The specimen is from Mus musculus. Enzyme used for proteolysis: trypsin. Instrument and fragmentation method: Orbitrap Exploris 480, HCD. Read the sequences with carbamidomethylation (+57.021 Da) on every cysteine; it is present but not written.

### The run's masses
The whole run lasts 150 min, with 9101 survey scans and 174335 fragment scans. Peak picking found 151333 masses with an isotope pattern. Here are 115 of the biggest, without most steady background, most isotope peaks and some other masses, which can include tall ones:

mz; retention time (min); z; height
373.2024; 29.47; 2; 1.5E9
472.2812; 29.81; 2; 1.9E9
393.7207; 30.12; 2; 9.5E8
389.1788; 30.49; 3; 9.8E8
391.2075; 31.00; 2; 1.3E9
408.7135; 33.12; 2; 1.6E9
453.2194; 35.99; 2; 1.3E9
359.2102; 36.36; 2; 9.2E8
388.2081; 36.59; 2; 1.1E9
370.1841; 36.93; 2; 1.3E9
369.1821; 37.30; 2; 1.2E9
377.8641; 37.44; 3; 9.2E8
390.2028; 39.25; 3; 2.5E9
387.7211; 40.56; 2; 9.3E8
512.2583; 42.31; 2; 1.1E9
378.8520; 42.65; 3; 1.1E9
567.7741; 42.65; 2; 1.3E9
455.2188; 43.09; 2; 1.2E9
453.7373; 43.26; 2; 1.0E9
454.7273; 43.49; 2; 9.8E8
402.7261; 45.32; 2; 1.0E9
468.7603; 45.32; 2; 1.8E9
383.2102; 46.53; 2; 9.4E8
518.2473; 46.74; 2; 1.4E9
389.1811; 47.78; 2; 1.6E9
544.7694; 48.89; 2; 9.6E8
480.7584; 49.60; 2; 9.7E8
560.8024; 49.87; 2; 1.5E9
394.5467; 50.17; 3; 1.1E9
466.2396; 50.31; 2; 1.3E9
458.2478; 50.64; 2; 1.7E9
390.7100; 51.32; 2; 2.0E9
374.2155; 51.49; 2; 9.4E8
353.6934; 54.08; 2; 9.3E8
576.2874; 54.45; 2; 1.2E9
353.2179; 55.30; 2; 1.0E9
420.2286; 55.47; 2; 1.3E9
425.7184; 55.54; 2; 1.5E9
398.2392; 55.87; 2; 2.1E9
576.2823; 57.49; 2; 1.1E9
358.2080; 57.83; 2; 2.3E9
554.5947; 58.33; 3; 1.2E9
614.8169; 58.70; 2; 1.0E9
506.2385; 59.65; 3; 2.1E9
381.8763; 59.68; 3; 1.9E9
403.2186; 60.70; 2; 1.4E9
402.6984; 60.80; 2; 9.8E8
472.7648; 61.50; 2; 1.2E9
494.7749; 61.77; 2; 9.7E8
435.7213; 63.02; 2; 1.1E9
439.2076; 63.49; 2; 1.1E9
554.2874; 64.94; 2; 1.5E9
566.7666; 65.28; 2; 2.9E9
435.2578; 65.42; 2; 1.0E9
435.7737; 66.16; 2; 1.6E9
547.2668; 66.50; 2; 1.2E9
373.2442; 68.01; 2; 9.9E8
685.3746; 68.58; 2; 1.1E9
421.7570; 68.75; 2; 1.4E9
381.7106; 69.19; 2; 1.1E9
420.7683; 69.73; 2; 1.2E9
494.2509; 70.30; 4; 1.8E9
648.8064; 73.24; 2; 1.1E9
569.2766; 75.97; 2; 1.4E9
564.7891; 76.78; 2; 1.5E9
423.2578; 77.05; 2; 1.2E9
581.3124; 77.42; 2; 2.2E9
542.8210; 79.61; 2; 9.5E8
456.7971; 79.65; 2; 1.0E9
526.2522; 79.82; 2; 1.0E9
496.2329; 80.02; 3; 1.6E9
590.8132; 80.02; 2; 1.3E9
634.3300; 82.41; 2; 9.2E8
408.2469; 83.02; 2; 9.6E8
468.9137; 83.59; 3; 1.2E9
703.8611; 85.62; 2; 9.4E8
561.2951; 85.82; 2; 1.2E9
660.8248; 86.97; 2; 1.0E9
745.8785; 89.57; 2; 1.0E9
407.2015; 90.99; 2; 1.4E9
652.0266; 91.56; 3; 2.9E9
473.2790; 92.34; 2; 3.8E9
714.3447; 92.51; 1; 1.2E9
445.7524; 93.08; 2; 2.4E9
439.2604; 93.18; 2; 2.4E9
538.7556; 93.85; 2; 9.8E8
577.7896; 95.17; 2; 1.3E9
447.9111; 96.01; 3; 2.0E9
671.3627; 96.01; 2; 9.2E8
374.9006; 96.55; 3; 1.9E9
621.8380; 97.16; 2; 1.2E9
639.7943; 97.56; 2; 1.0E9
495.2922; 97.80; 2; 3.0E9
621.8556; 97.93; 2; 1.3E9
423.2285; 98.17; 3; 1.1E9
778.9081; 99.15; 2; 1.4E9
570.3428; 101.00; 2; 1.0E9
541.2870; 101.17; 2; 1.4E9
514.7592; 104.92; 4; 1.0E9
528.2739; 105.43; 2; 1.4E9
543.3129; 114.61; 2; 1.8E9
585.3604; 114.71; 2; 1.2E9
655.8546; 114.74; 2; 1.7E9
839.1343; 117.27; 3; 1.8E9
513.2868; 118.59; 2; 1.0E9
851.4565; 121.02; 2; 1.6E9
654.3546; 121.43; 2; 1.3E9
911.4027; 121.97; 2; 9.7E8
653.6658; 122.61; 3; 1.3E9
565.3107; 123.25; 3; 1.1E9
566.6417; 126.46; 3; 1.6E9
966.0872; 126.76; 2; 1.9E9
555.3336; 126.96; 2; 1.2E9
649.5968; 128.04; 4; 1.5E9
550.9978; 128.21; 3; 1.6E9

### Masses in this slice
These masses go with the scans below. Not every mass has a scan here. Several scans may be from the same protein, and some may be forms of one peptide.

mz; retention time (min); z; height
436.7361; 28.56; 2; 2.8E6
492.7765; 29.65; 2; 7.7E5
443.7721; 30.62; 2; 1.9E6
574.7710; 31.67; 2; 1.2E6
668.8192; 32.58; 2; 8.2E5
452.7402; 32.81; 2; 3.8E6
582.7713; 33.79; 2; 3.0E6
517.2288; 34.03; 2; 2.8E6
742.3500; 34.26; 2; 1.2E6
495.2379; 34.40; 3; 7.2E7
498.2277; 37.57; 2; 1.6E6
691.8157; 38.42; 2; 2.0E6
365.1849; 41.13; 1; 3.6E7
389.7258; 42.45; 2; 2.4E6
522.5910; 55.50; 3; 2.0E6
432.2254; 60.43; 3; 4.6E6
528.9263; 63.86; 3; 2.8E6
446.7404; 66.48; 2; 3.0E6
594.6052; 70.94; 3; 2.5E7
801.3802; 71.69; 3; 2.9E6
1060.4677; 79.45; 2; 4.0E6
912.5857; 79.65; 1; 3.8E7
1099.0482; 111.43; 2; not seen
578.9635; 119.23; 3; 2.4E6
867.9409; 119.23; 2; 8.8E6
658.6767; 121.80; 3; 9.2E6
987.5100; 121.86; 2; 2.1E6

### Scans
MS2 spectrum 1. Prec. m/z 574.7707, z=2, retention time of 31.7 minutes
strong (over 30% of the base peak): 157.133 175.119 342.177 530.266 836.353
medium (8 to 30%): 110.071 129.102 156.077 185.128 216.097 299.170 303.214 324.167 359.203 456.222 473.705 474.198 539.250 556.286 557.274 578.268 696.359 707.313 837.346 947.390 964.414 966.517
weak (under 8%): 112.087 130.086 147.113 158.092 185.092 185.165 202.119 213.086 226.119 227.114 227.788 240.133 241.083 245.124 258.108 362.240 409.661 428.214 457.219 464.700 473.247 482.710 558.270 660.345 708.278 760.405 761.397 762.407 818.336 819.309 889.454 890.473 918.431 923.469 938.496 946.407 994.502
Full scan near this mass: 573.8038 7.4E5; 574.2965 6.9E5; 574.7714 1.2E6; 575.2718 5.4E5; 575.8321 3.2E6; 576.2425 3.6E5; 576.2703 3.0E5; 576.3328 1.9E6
Interpretation: ALQEECDRK - confident, 99%
Peak labels:
157.133  a2
836.353  y6
129.102  y1-H2O
474.198  y7-NH3++
964.414  y7
473.705  y7-H2O++
707.313  y5
947.390  y7-NH3
303.214  y2
578.268  y4
539.250  y8++
185.128  b2
147.113  y1
112.087  imm R-NH3
946.407  y7-H2O
818.336  y6-H2O
482.710  y7++
130.086  y1-NH3

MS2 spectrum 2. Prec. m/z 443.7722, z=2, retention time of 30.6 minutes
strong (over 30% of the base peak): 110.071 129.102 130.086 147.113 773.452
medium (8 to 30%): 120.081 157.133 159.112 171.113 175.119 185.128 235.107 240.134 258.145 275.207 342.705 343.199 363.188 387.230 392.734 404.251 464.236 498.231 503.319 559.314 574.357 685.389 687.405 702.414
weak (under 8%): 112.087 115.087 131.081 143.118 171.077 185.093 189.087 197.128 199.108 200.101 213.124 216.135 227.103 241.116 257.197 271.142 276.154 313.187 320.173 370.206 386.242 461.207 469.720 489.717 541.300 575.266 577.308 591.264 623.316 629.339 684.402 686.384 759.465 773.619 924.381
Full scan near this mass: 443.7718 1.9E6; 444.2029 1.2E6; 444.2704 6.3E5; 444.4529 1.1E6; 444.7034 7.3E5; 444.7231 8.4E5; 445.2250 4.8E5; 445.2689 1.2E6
Interpretation: IAQAVEKK - confident, 99%
Peak labels:
129.102  y1-H2O
773.452  y7
147.113  y1
130.086  y1-NH3
574.357  y5
275.207  y2
157.133  a2
702.414  y6
685.389  y6-NH3
343.199  y6-NH3++
185.128  b2
404.251  y3
342.705  y6-H2O++
387.230  y7++
503.319  y4
386.242  y3-H2O
271.142  int(AQA)
257.197  y2-H2O
370.206  int(AQAV)
684.402  y6-H2O
313.187  b3

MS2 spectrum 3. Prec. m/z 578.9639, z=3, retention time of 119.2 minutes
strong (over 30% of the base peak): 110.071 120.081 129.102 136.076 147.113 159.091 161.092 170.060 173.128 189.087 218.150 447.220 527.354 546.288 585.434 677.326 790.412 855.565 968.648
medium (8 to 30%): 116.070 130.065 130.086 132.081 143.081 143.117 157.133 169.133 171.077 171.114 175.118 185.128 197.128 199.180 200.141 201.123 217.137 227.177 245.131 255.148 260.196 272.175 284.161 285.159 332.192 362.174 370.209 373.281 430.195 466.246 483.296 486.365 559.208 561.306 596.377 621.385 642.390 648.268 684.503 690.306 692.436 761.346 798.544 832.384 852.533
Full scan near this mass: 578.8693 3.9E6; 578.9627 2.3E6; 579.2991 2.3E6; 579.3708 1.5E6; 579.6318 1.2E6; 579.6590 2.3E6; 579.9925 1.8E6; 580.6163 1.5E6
Interpretation: IAEGFGDAALIMVDNAK - confident, 99%
Peak labels:
677.326  y6
120.081  imm F
129.102  y1-H2O
147.113  y1
546.288  y5
790.412  y7
447.220  y4
218.150  y2
157.133  a2
130.086  y1-NH3
201.123  y2-NH3
832.384  b9
185.128  b2
332.192  y3
761.346  b8
690.306  b7
430.195  y4-NH3
200.141  y2-H2O
Likely co-fragmented peptide: TSLGNVVLLLK [z=2] - b2 189.087, y2 260.196, y3 373.281, y4 486.365, y5 585.434, y6 684.503, y7 798.544, y8 855.565, y9 968.648

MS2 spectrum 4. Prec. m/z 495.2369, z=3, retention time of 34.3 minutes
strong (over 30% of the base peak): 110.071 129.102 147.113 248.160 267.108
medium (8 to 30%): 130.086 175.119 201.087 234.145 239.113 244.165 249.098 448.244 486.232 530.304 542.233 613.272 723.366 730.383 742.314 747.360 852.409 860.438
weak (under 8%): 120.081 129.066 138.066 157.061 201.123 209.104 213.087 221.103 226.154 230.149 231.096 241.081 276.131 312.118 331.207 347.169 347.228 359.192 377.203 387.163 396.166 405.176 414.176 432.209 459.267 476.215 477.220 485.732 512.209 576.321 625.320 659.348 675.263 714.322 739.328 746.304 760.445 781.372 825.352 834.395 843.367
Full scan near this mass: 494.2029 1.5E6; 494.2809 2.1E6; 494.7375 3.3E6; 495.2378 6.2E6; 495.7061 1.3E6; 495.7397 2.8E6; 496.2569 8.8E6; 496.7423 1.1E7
Interpretation: KETEGTVTCTETK - probable, 90%
Peak labels:
129.102  y1-H2O
147.113  y1
248.160  y2
130.086  y1-NH3
230.149  a2
359.192  b3
739.328  y6
377.203  y3

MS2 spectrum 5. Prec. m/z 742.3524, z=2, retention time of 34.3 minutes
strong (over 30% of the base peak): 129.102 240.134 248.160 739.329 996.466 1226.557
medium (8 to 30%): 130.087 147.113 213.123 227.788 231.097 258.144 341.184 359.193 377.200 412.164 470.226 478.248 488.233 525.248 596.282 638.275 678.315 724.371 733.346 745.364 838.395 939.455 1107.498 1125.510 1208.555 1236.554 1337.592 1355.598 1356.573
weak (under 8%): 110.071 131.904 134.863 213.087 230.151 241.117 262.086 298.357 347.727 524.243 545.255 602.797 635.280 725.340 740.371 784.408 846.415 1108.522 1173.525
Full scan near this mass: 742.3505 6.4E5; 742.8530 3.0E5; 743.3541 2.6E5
Same neutral mass as scan 4, at another charge and at about the same time. Shared peaks include that scan's b3, y1, y2, y3 and y6.
Interpretation: KETEGTVTCTETK - confident, 99%
Peak labels:
129.102  y1-H2O
1226.557  y11
996.466  y9
739.329  y6
248.160  y2
240.134  b2-H2O
1355.598  y12
733.346  precursor-H2O++
147.113  y1
359.193  b3
638.275  y5
1125.510  y10
838.395  y7
258.144  b2
1236.554  b11
478.248  y4
231.097  int(ET)
939.455  y8
130.087  y1-NH3
1208.555  y11-H2O
1107.498  b10
1337.592  b12
470.226  y8++
341.184  b3-H2O
488.233  b4
745.364  b7
377.200  y3
241.117  b2-NH3
846.415  b8
230.151  a2
545.255  b5
213.087  int(ET-H2O)
262.086  int(TC)

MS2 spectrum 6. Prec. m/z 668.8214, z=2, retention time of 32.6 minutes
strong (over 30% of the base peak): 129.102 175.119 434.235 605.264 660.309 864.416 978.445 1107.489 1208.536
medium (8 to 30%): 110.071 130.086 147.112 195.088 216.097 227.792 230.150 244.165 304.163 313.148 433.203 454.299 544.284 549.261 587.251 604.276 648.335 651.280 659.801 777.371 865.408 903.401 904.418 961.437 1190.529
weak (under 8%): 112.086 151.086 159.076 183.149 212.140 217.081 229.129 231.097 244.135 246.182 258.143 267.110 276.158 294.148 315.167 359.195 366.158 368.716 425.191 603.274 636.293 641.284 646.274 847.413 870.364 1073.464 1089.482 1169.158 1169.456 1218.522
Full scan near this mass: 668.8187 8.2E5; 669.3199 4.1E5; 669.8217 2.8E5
Interpretation: KTENSEVDTSAR - confident, 99%
Peak labels:
1208.536  y11
434.235  y4
1107.489  y10
978.445  y9
660.309  precursor-NH3++
175.119  y1
648.335  y6
777.371  y7
903.401  b8
549.261  y5
1190.529  y11-H2O
230.150  b2
212.140  b2-H2O
1073.464  b10-H2O
1089.482  y10-H2O
231.097  int(TE)
359.195  b3
112.086  imm R-NH3
217.081  int(SE)
229.129  y2-NH3
159.076  int(SA)

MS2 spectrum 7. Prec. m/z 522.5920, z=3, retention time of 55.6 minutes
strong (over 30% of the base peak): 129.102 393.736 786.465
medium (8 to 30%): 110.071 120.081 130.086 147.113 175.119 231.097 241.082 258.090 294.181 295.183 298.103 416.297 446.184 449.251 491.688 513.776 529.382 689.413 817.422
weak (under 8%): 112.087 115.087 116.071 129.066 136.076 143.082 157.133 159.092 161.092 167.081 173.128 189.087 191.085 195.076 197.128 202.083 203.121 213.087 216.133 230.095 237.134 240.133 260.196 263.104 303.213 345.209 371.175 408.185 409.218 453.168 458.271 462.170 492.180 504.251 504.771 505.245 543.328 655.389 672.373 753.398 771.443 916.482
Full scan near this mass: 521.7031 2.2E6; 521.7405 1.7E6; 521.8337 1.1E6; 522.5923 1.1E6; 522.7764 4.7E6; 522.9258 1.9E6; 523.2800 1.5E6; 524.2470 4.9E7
Interpretation: TSMVDSKPAAAVTCK - probable, 90%
Peak labels:
129.102  y1-H2O
147.113  y1
817.422  y8
130.086  y1-NH3
161.092  a2
189.087  b2
409.218  y8++

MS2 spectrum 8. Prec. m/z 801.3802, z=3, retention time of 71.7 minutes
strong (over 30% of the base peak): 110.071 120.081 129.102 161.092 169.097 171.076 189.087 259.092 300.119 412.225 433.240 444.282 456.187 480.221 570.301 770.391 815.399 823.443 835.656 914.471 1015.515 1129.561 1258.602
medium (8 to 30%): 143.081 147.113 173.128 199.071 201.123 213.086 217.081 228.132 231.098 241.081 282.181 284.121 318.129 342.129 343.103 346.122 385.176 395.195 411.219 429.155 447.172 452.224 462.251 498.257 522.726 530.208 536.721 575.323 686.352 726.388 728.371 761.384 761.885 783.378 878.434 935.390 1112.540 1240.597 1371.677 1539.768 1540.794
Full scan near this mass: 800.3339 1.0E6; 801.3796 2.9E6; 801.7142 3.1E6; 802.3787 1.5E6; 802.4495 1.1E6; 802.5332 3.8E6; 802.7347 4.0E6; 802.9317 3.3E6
Interpretation: TSEETVTDPALENTVSSAHSAQK - confident, 99%
Peak labels:
770.391  y15++
815.399  y8
1258.602  y12
1129.561  y11
110.071  imm H
300.119  b3-H2O
189.087  b2
914.471  y9
171.076  b2-H2O
129.102  y1-H2O
161.092  a2
169.097  int(PA)
570.301  y5
1015.515  y10
433.240  y4
259.092  int(EE)
761.885  y15-NH3++
530.208  b5-H2O
201.123  int(TV)
728.371  y7
213.086  int(DP)
241.081  int(EE-H2O)
1539.768  y15
217.081  int(SE)
447.172  b4
284.121  int(DPA)
173.128  int(TV-CO)
1371.677  y13
147.113  y1
282.181  int(PAL)
686.352  y13++
761.384  y15-H2O++
318.129  b3
231.098  int(ET)
878.434  y17++
346.122  int(SEE)
1240.597  y12-H2O
199.071  int(SE-H2O)
1112.540  y11-NH3

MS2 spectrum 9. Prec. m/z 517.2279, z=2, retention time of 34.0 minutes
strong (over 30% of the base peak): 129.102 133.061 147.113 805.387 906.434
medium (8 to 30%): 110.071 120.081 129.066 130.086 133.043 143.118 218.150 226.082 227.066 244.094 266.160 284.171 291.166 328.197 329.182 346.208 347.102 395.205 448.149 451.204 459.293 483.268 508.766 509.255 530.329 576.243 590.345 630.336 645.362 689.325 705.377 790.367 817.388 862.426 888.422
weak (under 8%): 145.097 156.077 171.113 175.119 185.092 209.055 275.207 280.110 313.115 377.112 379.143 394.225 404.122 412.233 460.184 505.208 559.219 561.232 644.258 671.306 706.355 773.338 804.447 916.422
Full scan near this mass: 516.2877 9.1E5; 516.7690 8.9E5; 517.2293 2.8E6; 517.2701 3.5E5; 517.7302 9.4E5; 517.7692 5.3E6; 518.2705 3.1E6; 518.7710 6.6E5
Interpretation: DQCFAQHK - confident, 99%
Peak labels:
129.102  y1-H2O
147.113  y1
790.367  y6
284.171  y2
130.086  y1-NH3
110.071  imm H
244.094  b2
630.336  y5
483.268  y4
133.043  imm C(cam)
266.160  y2-H2O
120.081  imm F
227.066  b2-NH3
226.082  b2-H2O
395.205  y3-NH3
451.204  y7-NH3++
773.338  y6-NH3
404.122  b3
379.143  int(CFA)
412.233  y3

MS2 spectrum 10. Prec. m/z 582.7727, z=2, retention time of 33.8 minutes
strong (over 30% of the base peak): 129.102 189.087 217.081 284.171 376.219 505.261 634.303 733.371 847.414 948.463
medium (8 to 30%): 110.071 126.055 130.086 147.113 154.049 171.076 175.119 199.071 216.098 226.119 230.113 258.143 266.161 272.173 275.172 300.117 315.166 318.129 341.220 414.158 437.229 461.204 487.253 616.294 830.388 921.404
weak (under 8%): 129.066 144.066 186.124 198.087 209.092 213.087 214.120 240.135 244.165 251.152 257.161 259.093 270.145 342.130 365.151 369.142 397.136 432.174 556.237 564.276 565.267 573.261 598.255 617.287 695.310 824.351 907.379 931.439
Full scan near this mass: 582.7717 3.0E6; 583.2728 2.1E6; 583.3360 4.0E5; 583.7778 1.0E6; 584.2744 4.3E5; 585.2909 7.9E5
Interpretation: SETNVEETQK - confident, 99%
Peak labels:
189.087  a2
217.081  b2
634.303  y5
129.102  y1-H2O
948.463  y8
733.371  y6
376.219  y3
847.414  y7
505.261  y4
216.098  int(TN)
147.113  y1
616.294  y5-H2O
258.143  y2-NH3
275.172  y2
318.129  b3
230.113  int(TQ)
130.086  y1-NH3
487.253  y4-H2O
830.388  y7-NH3
315.166  int(TNV)
300.117  b3-H2O
199.071  b2-H2O
414.158  b4-H2O
257.161  y2-H2O
198.087  int(TN-H2O)
186.124  int(NV-CO)
259.093  int(EE)
931.439  y8-NH3
214.120  int(NV)
432.174  b4

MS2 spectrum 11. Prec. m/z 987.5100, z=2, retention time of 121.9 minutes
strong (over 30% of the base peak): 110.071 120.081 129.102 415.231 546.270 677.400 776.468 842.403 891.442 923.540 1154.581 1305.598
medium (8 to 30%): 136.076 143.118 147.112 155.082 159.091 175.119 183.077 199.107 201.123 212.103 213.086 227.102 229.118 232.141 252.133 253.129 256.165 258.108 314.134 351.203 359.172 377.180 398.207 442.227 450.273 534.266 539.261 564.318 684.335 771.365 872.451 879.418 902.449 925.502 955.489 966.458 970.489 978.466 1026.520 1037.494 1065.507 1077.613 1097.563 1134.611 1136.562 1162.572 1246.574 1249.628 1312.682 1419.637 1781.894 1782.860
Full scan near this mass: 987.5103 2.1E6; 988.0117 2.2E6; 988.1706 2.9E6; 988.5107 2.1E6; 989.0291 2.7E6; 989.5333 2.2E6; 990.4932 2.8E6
Interpretation: GLPTDKIDAALFWMPNGK - likely, 75%
Peak labels:
415.231  y4
120.081  imm F
129.102  y1-H2O
546.270  y5
442.227  int(PTDK)
258.108  int(DAA)
351.203  b4-H2O
159.091  imm W
398.207  y4-NH3
314.134  int(PTD)
902.449  y16++
147.112  y1
143.118  a2
256.165  int(AAL)
879.418  y7

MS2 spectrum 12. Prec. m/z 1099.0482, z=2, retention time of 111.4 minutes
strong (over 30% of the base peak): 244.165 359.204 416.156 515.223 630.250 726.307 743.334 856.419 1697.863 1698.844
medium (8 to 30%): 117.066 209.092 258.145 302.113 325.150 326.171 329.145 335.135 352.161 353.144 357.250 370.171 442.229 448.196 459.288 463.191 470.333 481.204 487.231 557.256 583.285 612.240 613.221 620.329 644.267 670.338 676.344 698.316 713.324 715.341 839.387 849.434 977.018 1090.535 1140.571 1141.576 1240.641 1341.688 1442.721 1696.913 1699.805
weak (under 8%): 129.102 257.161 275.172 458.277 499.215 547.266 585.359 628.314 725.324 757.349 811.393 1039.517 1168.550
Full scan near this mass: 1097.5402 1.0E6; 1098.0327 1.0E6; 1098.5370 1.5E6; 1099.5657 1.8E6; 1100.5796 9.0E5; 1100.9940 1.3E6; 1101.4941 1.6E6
Interpretation: EDIRPEEIADQELAEAIQK - probable, 90%
Peak labels:
977.018  y17++
713.324  b12++
258.145  y2-NH3
1090.535  precursor-NH3++
459.288  y4
129.102  y1-H2O
275.172  y2
257.161  y2-H2O
1168.550  b10

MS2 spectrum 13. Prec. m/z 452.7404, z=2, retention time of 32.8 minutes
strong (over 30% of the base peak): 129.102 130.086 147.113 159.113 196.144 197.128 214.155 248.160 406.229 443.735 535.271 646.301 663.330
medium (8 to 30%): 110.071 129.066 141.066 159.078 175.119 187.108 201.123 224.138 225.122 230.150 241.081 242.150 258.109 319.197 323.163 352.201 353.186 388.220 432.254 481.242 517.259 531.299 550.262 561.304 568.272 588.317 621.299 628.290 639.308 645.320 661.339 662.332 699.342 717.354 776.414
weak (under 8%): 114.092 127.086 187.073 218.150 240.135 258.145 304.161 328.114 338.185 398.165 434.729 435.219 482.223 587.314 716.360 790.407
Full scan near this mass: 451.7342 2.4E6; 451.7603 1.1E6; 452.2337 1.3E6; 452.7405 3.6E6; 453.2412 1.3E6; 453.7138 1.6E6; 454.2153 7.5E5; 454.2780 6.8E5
Interpretation: QLQESATK - confident, 99%
Peak labels:
129.102  y1-H2O
443.735  precursor-H2O++
646.301  y6-NH3
147.113  y1
406.229  y4
248.160  y2
535.271  y5
663.330  y6
130.086  y1-NH3
214.155  a2
224.138  b2-H2O
225.122  b2-NH3
353.186  b3-NH3
517.259  y5-H2O
639.308  b6-H2O
645.320  y6-H2O
319.197  y3
141.066  int(SA-H2O)
323.163  y6-H2O++
242.150  b2
481.242  b4-H2O
568.272  b5-H2O
230.150  y2-H2O
258.109  int(QE)
776.414  y7
352.201  b3-H2O
159.078  int(SA)
388.220  y4-H2O
482.223  b4-NH3

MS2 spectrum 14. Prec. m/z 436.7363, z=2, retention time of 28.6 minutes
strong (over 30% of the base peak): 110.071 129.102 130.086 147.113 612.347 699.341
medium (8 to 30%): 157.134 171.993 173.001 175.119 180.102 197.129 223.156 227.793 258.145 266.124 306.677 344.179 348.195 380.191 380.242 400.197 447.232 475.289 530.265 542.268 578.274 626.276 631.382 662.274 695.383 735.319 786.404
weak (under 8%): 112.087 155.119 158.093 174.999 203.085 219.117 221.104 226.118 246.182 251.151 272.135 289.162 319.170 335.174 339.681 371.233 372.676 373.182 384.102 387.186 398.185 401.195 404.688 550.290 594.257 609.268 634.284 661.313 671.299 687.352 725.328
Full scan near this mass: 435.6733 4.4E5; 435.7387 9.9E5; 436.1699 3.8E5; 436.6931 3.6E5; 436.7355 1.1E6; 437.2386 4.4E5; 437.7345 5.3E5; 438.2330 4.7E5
Interpretation: IM[Oxidation]HQTVK - confident, 99%
Peak labels:
129.102  y1-H2O
110.071  imm H
147.113  y1
130.086  y1-NH3
612.347  y5
695.383  y6-CH4SO
197.129  b2-CH4SO
348.195  y6-CH4SO++
306.677  y5++
475.289  y4
380.191  y6++
246.182  y2
398.185  b3

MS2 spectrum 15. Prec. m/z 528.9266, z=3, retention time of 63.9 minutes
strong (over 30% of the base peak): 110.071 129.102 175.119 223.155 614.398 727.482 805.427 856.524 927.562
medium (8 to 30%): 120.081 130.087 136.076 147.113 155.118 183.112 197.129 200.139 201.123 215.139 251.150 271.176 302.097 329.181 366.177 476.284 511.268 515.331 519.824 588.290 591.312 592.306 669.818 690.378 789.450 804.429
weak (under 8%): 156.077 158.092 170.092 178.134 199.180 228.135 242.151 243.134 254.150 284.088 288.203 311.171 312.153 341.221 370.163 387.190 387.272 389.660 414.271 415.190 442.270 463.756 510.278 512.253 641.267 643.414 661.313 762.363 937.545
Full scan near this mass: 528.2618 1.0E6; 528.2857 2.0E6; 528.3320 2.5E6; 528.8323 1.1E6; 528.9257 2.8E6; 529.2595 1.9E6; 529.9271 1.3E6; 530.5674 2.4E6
Interpretation: QDSAAGEHVVDLSTR - confident, 99%
Peak labels:
110.071  imm H
175.119  y1
690.378  y6
789.450  y7
476.284  y4
592.306  y11++
591.312  y5
463.756  y8++
389.660  b8-H2O++
158.092  y1-NH3

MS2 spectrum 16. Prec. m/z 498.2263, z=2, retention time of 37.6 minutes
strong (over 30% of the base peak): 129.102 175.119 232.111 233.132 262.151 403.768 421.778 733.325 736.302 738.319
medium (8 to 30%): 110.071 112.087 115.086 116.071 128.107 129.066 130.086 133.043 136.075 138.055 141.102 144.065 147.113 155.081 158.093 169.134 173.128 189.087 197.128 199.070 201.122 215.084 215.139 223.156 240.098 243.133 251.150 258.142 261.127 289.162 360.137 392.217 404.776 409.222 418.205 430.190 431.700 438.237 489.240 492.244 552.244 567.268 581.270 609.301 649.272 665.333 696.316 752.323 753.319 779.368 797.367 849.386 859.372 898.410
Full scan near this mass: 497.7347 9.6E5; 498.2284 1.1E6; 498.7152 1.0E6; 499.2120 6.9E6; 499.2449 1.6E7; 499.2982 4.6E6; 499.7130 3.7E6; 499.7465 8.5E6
Interpretation: DTNICSSAK - probable, 90%
Peak labels:
129.102  y1-H2O
147.113  y1
133.043  imm C(cam)
552.244  y5
130.086  y1-NH3
189.087  a2
779.368  y7
431.700  y8-H2O++
201.122  y2-NH3
199.070  b2-H2O
392.217  y4
665.333  y6

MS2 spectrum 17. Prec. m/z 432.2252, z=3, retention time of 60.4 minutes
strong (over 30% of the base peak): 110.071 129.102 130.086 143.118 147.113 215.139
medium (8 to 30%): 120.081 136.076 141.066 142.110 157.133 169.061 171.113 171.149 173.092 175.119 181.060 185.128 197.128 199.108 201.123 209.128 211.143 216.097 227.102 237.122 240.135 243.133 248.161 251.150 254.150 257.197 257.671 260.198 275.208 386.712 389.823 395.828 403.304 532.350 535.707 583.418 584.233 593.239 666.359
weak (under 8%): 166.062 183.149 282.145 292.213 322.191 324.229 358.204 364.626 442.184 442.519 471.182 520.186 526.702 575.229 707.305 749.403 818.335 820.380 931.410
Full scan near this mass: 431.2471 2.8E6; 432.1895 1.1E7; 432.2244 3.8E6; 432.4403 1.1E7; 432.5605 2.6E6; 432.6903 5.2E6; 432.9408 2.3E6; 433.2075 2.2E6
Interpretation: SQEDDHPIIIK - probable, 90%
Peak labels:
129.102  y1-H2O
147.113  y1
130.086  y1-NH3
110.071  imm H
583.418  y5
260.198  y2
216.097  b2
292.213  y5++

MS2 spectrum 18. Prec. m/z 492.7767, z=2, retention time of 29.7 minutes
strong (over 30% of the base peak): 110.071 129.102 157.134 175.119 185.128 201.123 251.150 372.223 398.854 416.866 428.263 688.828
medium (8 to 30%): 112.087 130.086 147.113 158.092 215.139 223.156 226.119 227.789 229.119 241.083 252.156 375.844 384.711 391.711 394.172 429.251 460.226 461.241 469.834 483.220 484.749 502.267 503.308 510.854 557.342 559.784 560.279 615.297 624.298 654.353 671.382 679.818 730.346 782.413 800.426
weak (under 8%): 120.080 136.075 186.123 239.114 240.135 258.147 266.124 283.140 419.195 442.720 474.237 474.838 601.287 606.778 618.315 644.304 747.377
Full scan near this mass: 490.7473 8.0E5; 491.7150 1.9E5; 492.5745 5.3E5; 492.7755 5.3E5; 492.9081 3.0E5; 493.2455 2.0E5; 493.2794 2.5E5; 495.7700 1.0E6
Interpretation: ALENGKPQK - confident, 99%
Peak labels:
157.134  a2
129.102  y1-H2O
372.223  y3
185.128  b2
147.113  y1
800.426  y7
671.382  y6
130.086  y1-NH3
391.711  y7-H2O++
782.413  y7-H2O
557.342  y5
654.353  y6-NH3
258.147  y2-NH3

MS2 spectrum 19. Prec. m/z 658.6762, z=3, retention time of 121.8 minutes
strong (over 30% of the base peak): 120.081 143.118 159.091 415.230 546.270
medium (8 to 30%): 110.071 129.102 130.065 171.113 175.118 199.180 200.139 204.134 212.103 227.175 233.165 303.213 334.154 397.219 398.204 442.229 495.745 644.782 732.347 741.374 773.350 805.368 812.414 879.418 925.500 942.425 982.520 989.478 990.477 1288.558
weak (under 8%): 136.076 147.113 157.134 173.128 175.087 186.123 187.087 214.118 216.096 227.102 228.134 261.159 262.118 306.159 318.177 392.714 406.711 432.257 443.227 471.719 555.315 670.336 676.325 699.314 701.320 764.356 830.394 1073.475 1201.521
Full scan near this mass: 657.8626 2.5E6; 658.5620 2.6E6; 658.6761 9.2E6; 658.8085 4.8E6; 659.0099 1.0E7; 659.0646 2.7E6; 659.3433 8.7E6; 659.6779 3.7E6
Interpretation: GLPTDKIDAALFWMPNGK - confident, 99%
Peak labels:
415.230  y4
120.081  imm F
159.091  imm W
546.270  y5
143.118  a2
732.347  y6
879.418  y7
398.204  y4-NH3
129.102  y1-H2O
982.520  b10
171.113  b2
397.219  y4-H2O
442.229  int(PTDK)
233.165  int(LF-CO)
204.134  y2
212.103  int(PN)
334.154  int(FW)
318.177  y3
670.336  int(PTDKID)
186.123  y2-H2O
306.159  int(FW-CO)
555.315  int(PTDKI)
261.159  int(LF)
147.113  y1

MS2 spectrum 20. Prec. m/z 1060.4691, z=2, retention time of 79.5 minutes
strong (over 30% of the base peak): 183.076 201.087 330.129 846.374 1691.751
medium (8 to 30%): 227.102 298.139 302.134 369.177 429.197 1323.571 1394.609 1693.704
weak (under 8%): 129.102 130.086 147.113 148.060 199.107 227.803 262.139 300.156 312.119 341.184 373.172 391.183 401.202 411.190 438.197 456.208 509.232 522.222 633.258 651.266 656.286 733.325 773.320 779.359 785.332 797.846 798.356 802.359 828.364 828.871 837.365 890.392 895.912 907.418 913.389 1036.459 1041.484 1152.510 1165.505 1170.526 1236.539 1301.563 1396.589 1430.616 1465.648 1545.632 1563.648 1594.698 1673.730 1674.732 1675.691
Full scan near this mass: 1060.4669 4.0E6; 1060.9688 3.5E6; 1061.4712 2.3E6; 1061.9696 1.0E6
Interpretation: [Acetyl]-SAEVPEAASAEEQKEMEDK - confident, 99%
Peak labels:
330.129  b3
201.087  b2
1691.751  y15
846.374  y15++
183.076  b2-H2O
429.197  b4
298.139  int(PEA)
1323.571  y11
1394.609  y12
369.177  int(PEAA)
227.102  int(PE)
302.134  a3
1465.648  y13
1236.539  y10
262.139  y2
1036.459  y8
1165.505  y9
522.222  y4
733.325  y13++
779.359  y6
907.418  y7
651.266  y5
312.119  b3-H2O
1674.732  y15-H2O 13C
401.202  a4
199.107  int(PE-CO)
895.912  y16++
147.113  y1
837.365  y15-H2O++
1673.730  y15-H2O
456.208  int(PEAAS)
391.183  y3
890.392  y7-NH3
1594.698  y14
129.102  y1-H2O
373.172  y3-H2O
300.156  int(AEV)
797.846  y14++
633.258  y5-H2O
130.086  y1-NH3
411.190  b4-H2O

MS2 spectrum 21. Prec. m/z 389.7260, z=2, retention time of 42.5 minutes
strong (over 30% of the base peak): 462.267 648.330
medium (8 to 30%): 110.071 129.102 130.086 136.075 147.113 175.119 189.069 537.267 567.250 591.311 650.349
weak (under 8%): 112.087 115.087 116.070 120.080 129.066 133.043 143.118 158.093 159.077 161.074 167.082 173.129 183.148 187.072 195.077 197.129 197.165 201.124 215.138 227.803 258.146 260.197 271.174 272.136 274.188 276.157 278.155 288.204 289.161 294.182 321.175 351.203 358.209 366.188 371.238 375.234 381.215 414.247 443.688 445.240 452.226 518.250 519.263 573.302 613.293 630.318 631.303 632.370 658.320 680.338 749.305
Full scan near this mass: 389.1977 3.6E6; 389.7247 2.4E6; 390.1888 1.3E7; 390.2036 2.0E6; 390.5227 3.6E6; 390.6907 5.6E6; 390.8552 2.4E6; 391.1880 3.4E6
Interpretation: KLGEGFK - probable, 90%
Peak labels:
129.102  y1-H2O
147.113  y1
130.086  y1-NH3
650.349  y6
537.267  y5
120.080  imm F
351.203  y3
294.182  y2
381.215  precursor-NH3++
Likely co-fragmented peptide: MGESSLR [z=2] - y1 175.119, b2 189.069, y2 288.204, y3 375.234, y4 462.267, y5 591.311, y6 648.330

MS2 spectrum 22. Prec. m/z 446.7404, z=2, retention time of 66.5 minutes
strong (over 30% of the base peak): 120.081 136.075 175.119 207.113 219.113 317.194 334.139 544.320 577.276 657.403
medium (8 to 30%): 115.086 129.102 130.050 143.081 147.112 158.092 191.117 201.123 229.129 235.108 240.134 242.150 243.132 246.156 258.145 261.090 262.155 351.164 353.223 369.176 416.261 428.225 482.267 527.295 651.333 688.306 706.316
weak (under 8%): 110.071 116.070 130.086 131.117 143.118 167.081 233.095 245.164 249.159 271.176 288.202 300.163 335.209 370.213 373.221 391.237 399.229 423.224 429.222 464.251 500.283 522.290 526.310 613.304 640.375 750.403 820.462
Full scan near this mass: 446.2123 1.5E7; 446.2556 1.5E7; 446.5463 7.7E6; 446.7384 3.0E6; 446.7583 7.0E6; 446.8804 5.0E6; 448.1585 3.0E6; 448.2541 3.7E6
Interpretation: AAVEVFEK - confident, 99%
Peak labels:
120.081  imm F
129.102  y1-H2O
115.086  a2
143.081  b2
147.112  y1
258.145  y2-H2O
242.150  b3
651.333  y5
423.224  y3
130.086  y1-NH3
750.403  y6
522.290  y4
Likely co-fragmented peptide: AYLQQLR [z=2] - y1 175.119, b2 235.108, y2 288.202, y3 416.261, y4 544.320, y5 657.403, y6 820.462

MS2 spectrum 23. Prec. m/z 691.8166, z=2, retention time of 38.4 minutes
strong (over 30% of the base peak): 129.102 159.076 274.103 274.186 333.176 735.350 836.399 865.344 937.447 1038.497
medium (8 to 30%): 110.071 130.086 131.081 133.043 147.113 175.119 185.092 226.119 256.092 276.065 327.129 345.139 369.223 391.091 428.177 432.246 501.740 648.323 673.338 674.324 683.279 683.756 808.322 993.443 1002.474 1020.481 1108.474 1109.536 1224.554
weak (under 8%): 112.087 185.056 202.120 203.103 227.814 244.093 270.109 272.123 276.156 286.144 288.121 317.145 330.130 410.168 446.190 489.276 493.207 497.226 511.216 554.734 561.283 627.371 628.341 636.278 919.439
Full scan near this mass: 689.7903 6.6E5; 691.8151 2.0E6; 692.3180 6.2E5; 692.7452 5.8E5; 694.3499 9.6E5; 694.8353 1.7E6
Interpretation: TGDATTTSSEVGEK - confident, 99%
Peak labels:
274.103  b3
937.447  y9
836.399  y8
1038.497  y10
129.102  y1-H2O
735.350  y7
159.076  b2
333.176  y3
432.246  y4
345.139  b4
648.323  y6
147.113  y1
1109.536  y11
428.177  b5-H2O
131.081  a2
327.129  b4-H2O
1224.554  y12
256.092  b3-H2O
1020.481  y10-H2O
185.092  int(TT-H2O)
130.086  y1-NH3
317.145  a4
561.283  y5
244.093  int(GDA)
288.121  int(DAT)
203.103  int(TT)
919.439  y9-H2O
446.190  b5
276.156  y2
270.109  int(DAT-H2O)

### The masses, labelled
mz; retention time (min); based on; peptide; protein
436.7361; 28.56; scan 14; IM[Oxidation]HQTVK; Hk1
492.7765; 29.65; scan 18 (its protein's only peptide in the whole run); ALENGKPQK; Elovl4 (rests on one peptide)
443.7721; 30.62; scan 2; IAQAVEKK; Eno3
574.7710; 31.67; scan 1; ALQEECDRK; Med22
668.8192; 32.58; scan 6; KTENSEVDTSAR; Bod1l
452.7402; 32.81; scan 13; QLQESATK; Haus7
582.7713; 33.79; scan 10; SETNVEETQK; Bod1l
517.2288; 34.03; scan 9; DQCFAQHK; Haus7
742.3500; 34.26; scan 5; KETEGTVTCTETK; Bod1l
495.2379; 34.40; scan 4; KETEGTVTCTETK; Bod1l
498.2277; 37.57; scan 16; DTNICSSAK; Bod1l
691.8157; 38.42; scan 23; TGDATTTSSEVGEK; Bod1l
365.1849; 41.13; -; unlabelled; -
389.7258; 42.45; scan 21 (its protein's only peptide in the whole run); KLGEGFK; Glce (rests on one peptide)
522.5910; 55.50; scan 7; TSMVDSKPAAAVTCK; Bod1l
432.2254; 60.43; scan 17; SQEDDHPIIIK; Bod1l
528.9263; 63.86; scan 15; QDSAAGEHVVDLSTR; Bod1l
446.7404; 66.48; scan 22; AAVEVFEK; Haus7
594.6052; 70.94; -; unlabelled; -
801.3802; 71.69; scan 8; TSEETVTDPALENTVSSAHSAQK; Bod1l
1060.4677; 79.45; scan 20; [Acetyl]-SAEVPEAASAEEQKEMEDK; Arpp19
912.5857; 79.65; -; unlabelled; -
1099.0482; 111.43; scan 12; EDIRPEEIADQELAEAIQK; Ddi2
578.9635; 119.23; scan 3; IAEGFGDAALIMVDNAK; Emc8
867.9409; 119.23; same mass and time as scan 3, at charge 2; IAEGFGDAALIMVDNAK; Emc8
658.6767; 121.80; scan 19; GLPTDKIDAALFWMPNGK; Mmp14
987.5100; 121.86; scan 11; GLPTDKIDAALFWMPNGK (uncertain); Mmp14, if the peptide is right

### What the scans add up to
- Scans 4, 5, 6, 7, 8, 10, 15, 16, 17 and 23: 9 peptides of Biorientation of chromosomes in cell division protein 1-like 1 (Bod1l, E9Q6J5). These scans cover residues 680-689, 958-980, 1163-1177, 1421-1435, 1456-1467, 1514-1527, 1696-1708, 1916-1924 and 2797-2807 of its 3032 residues.
- Scans 9, 13 and 22: 3 peptides of HAUS augmin-like complex subunit 7 (Haus7, Q8BKT8). These scans cover residues 26-33, 219-226 and 232-239 of its 364 residues.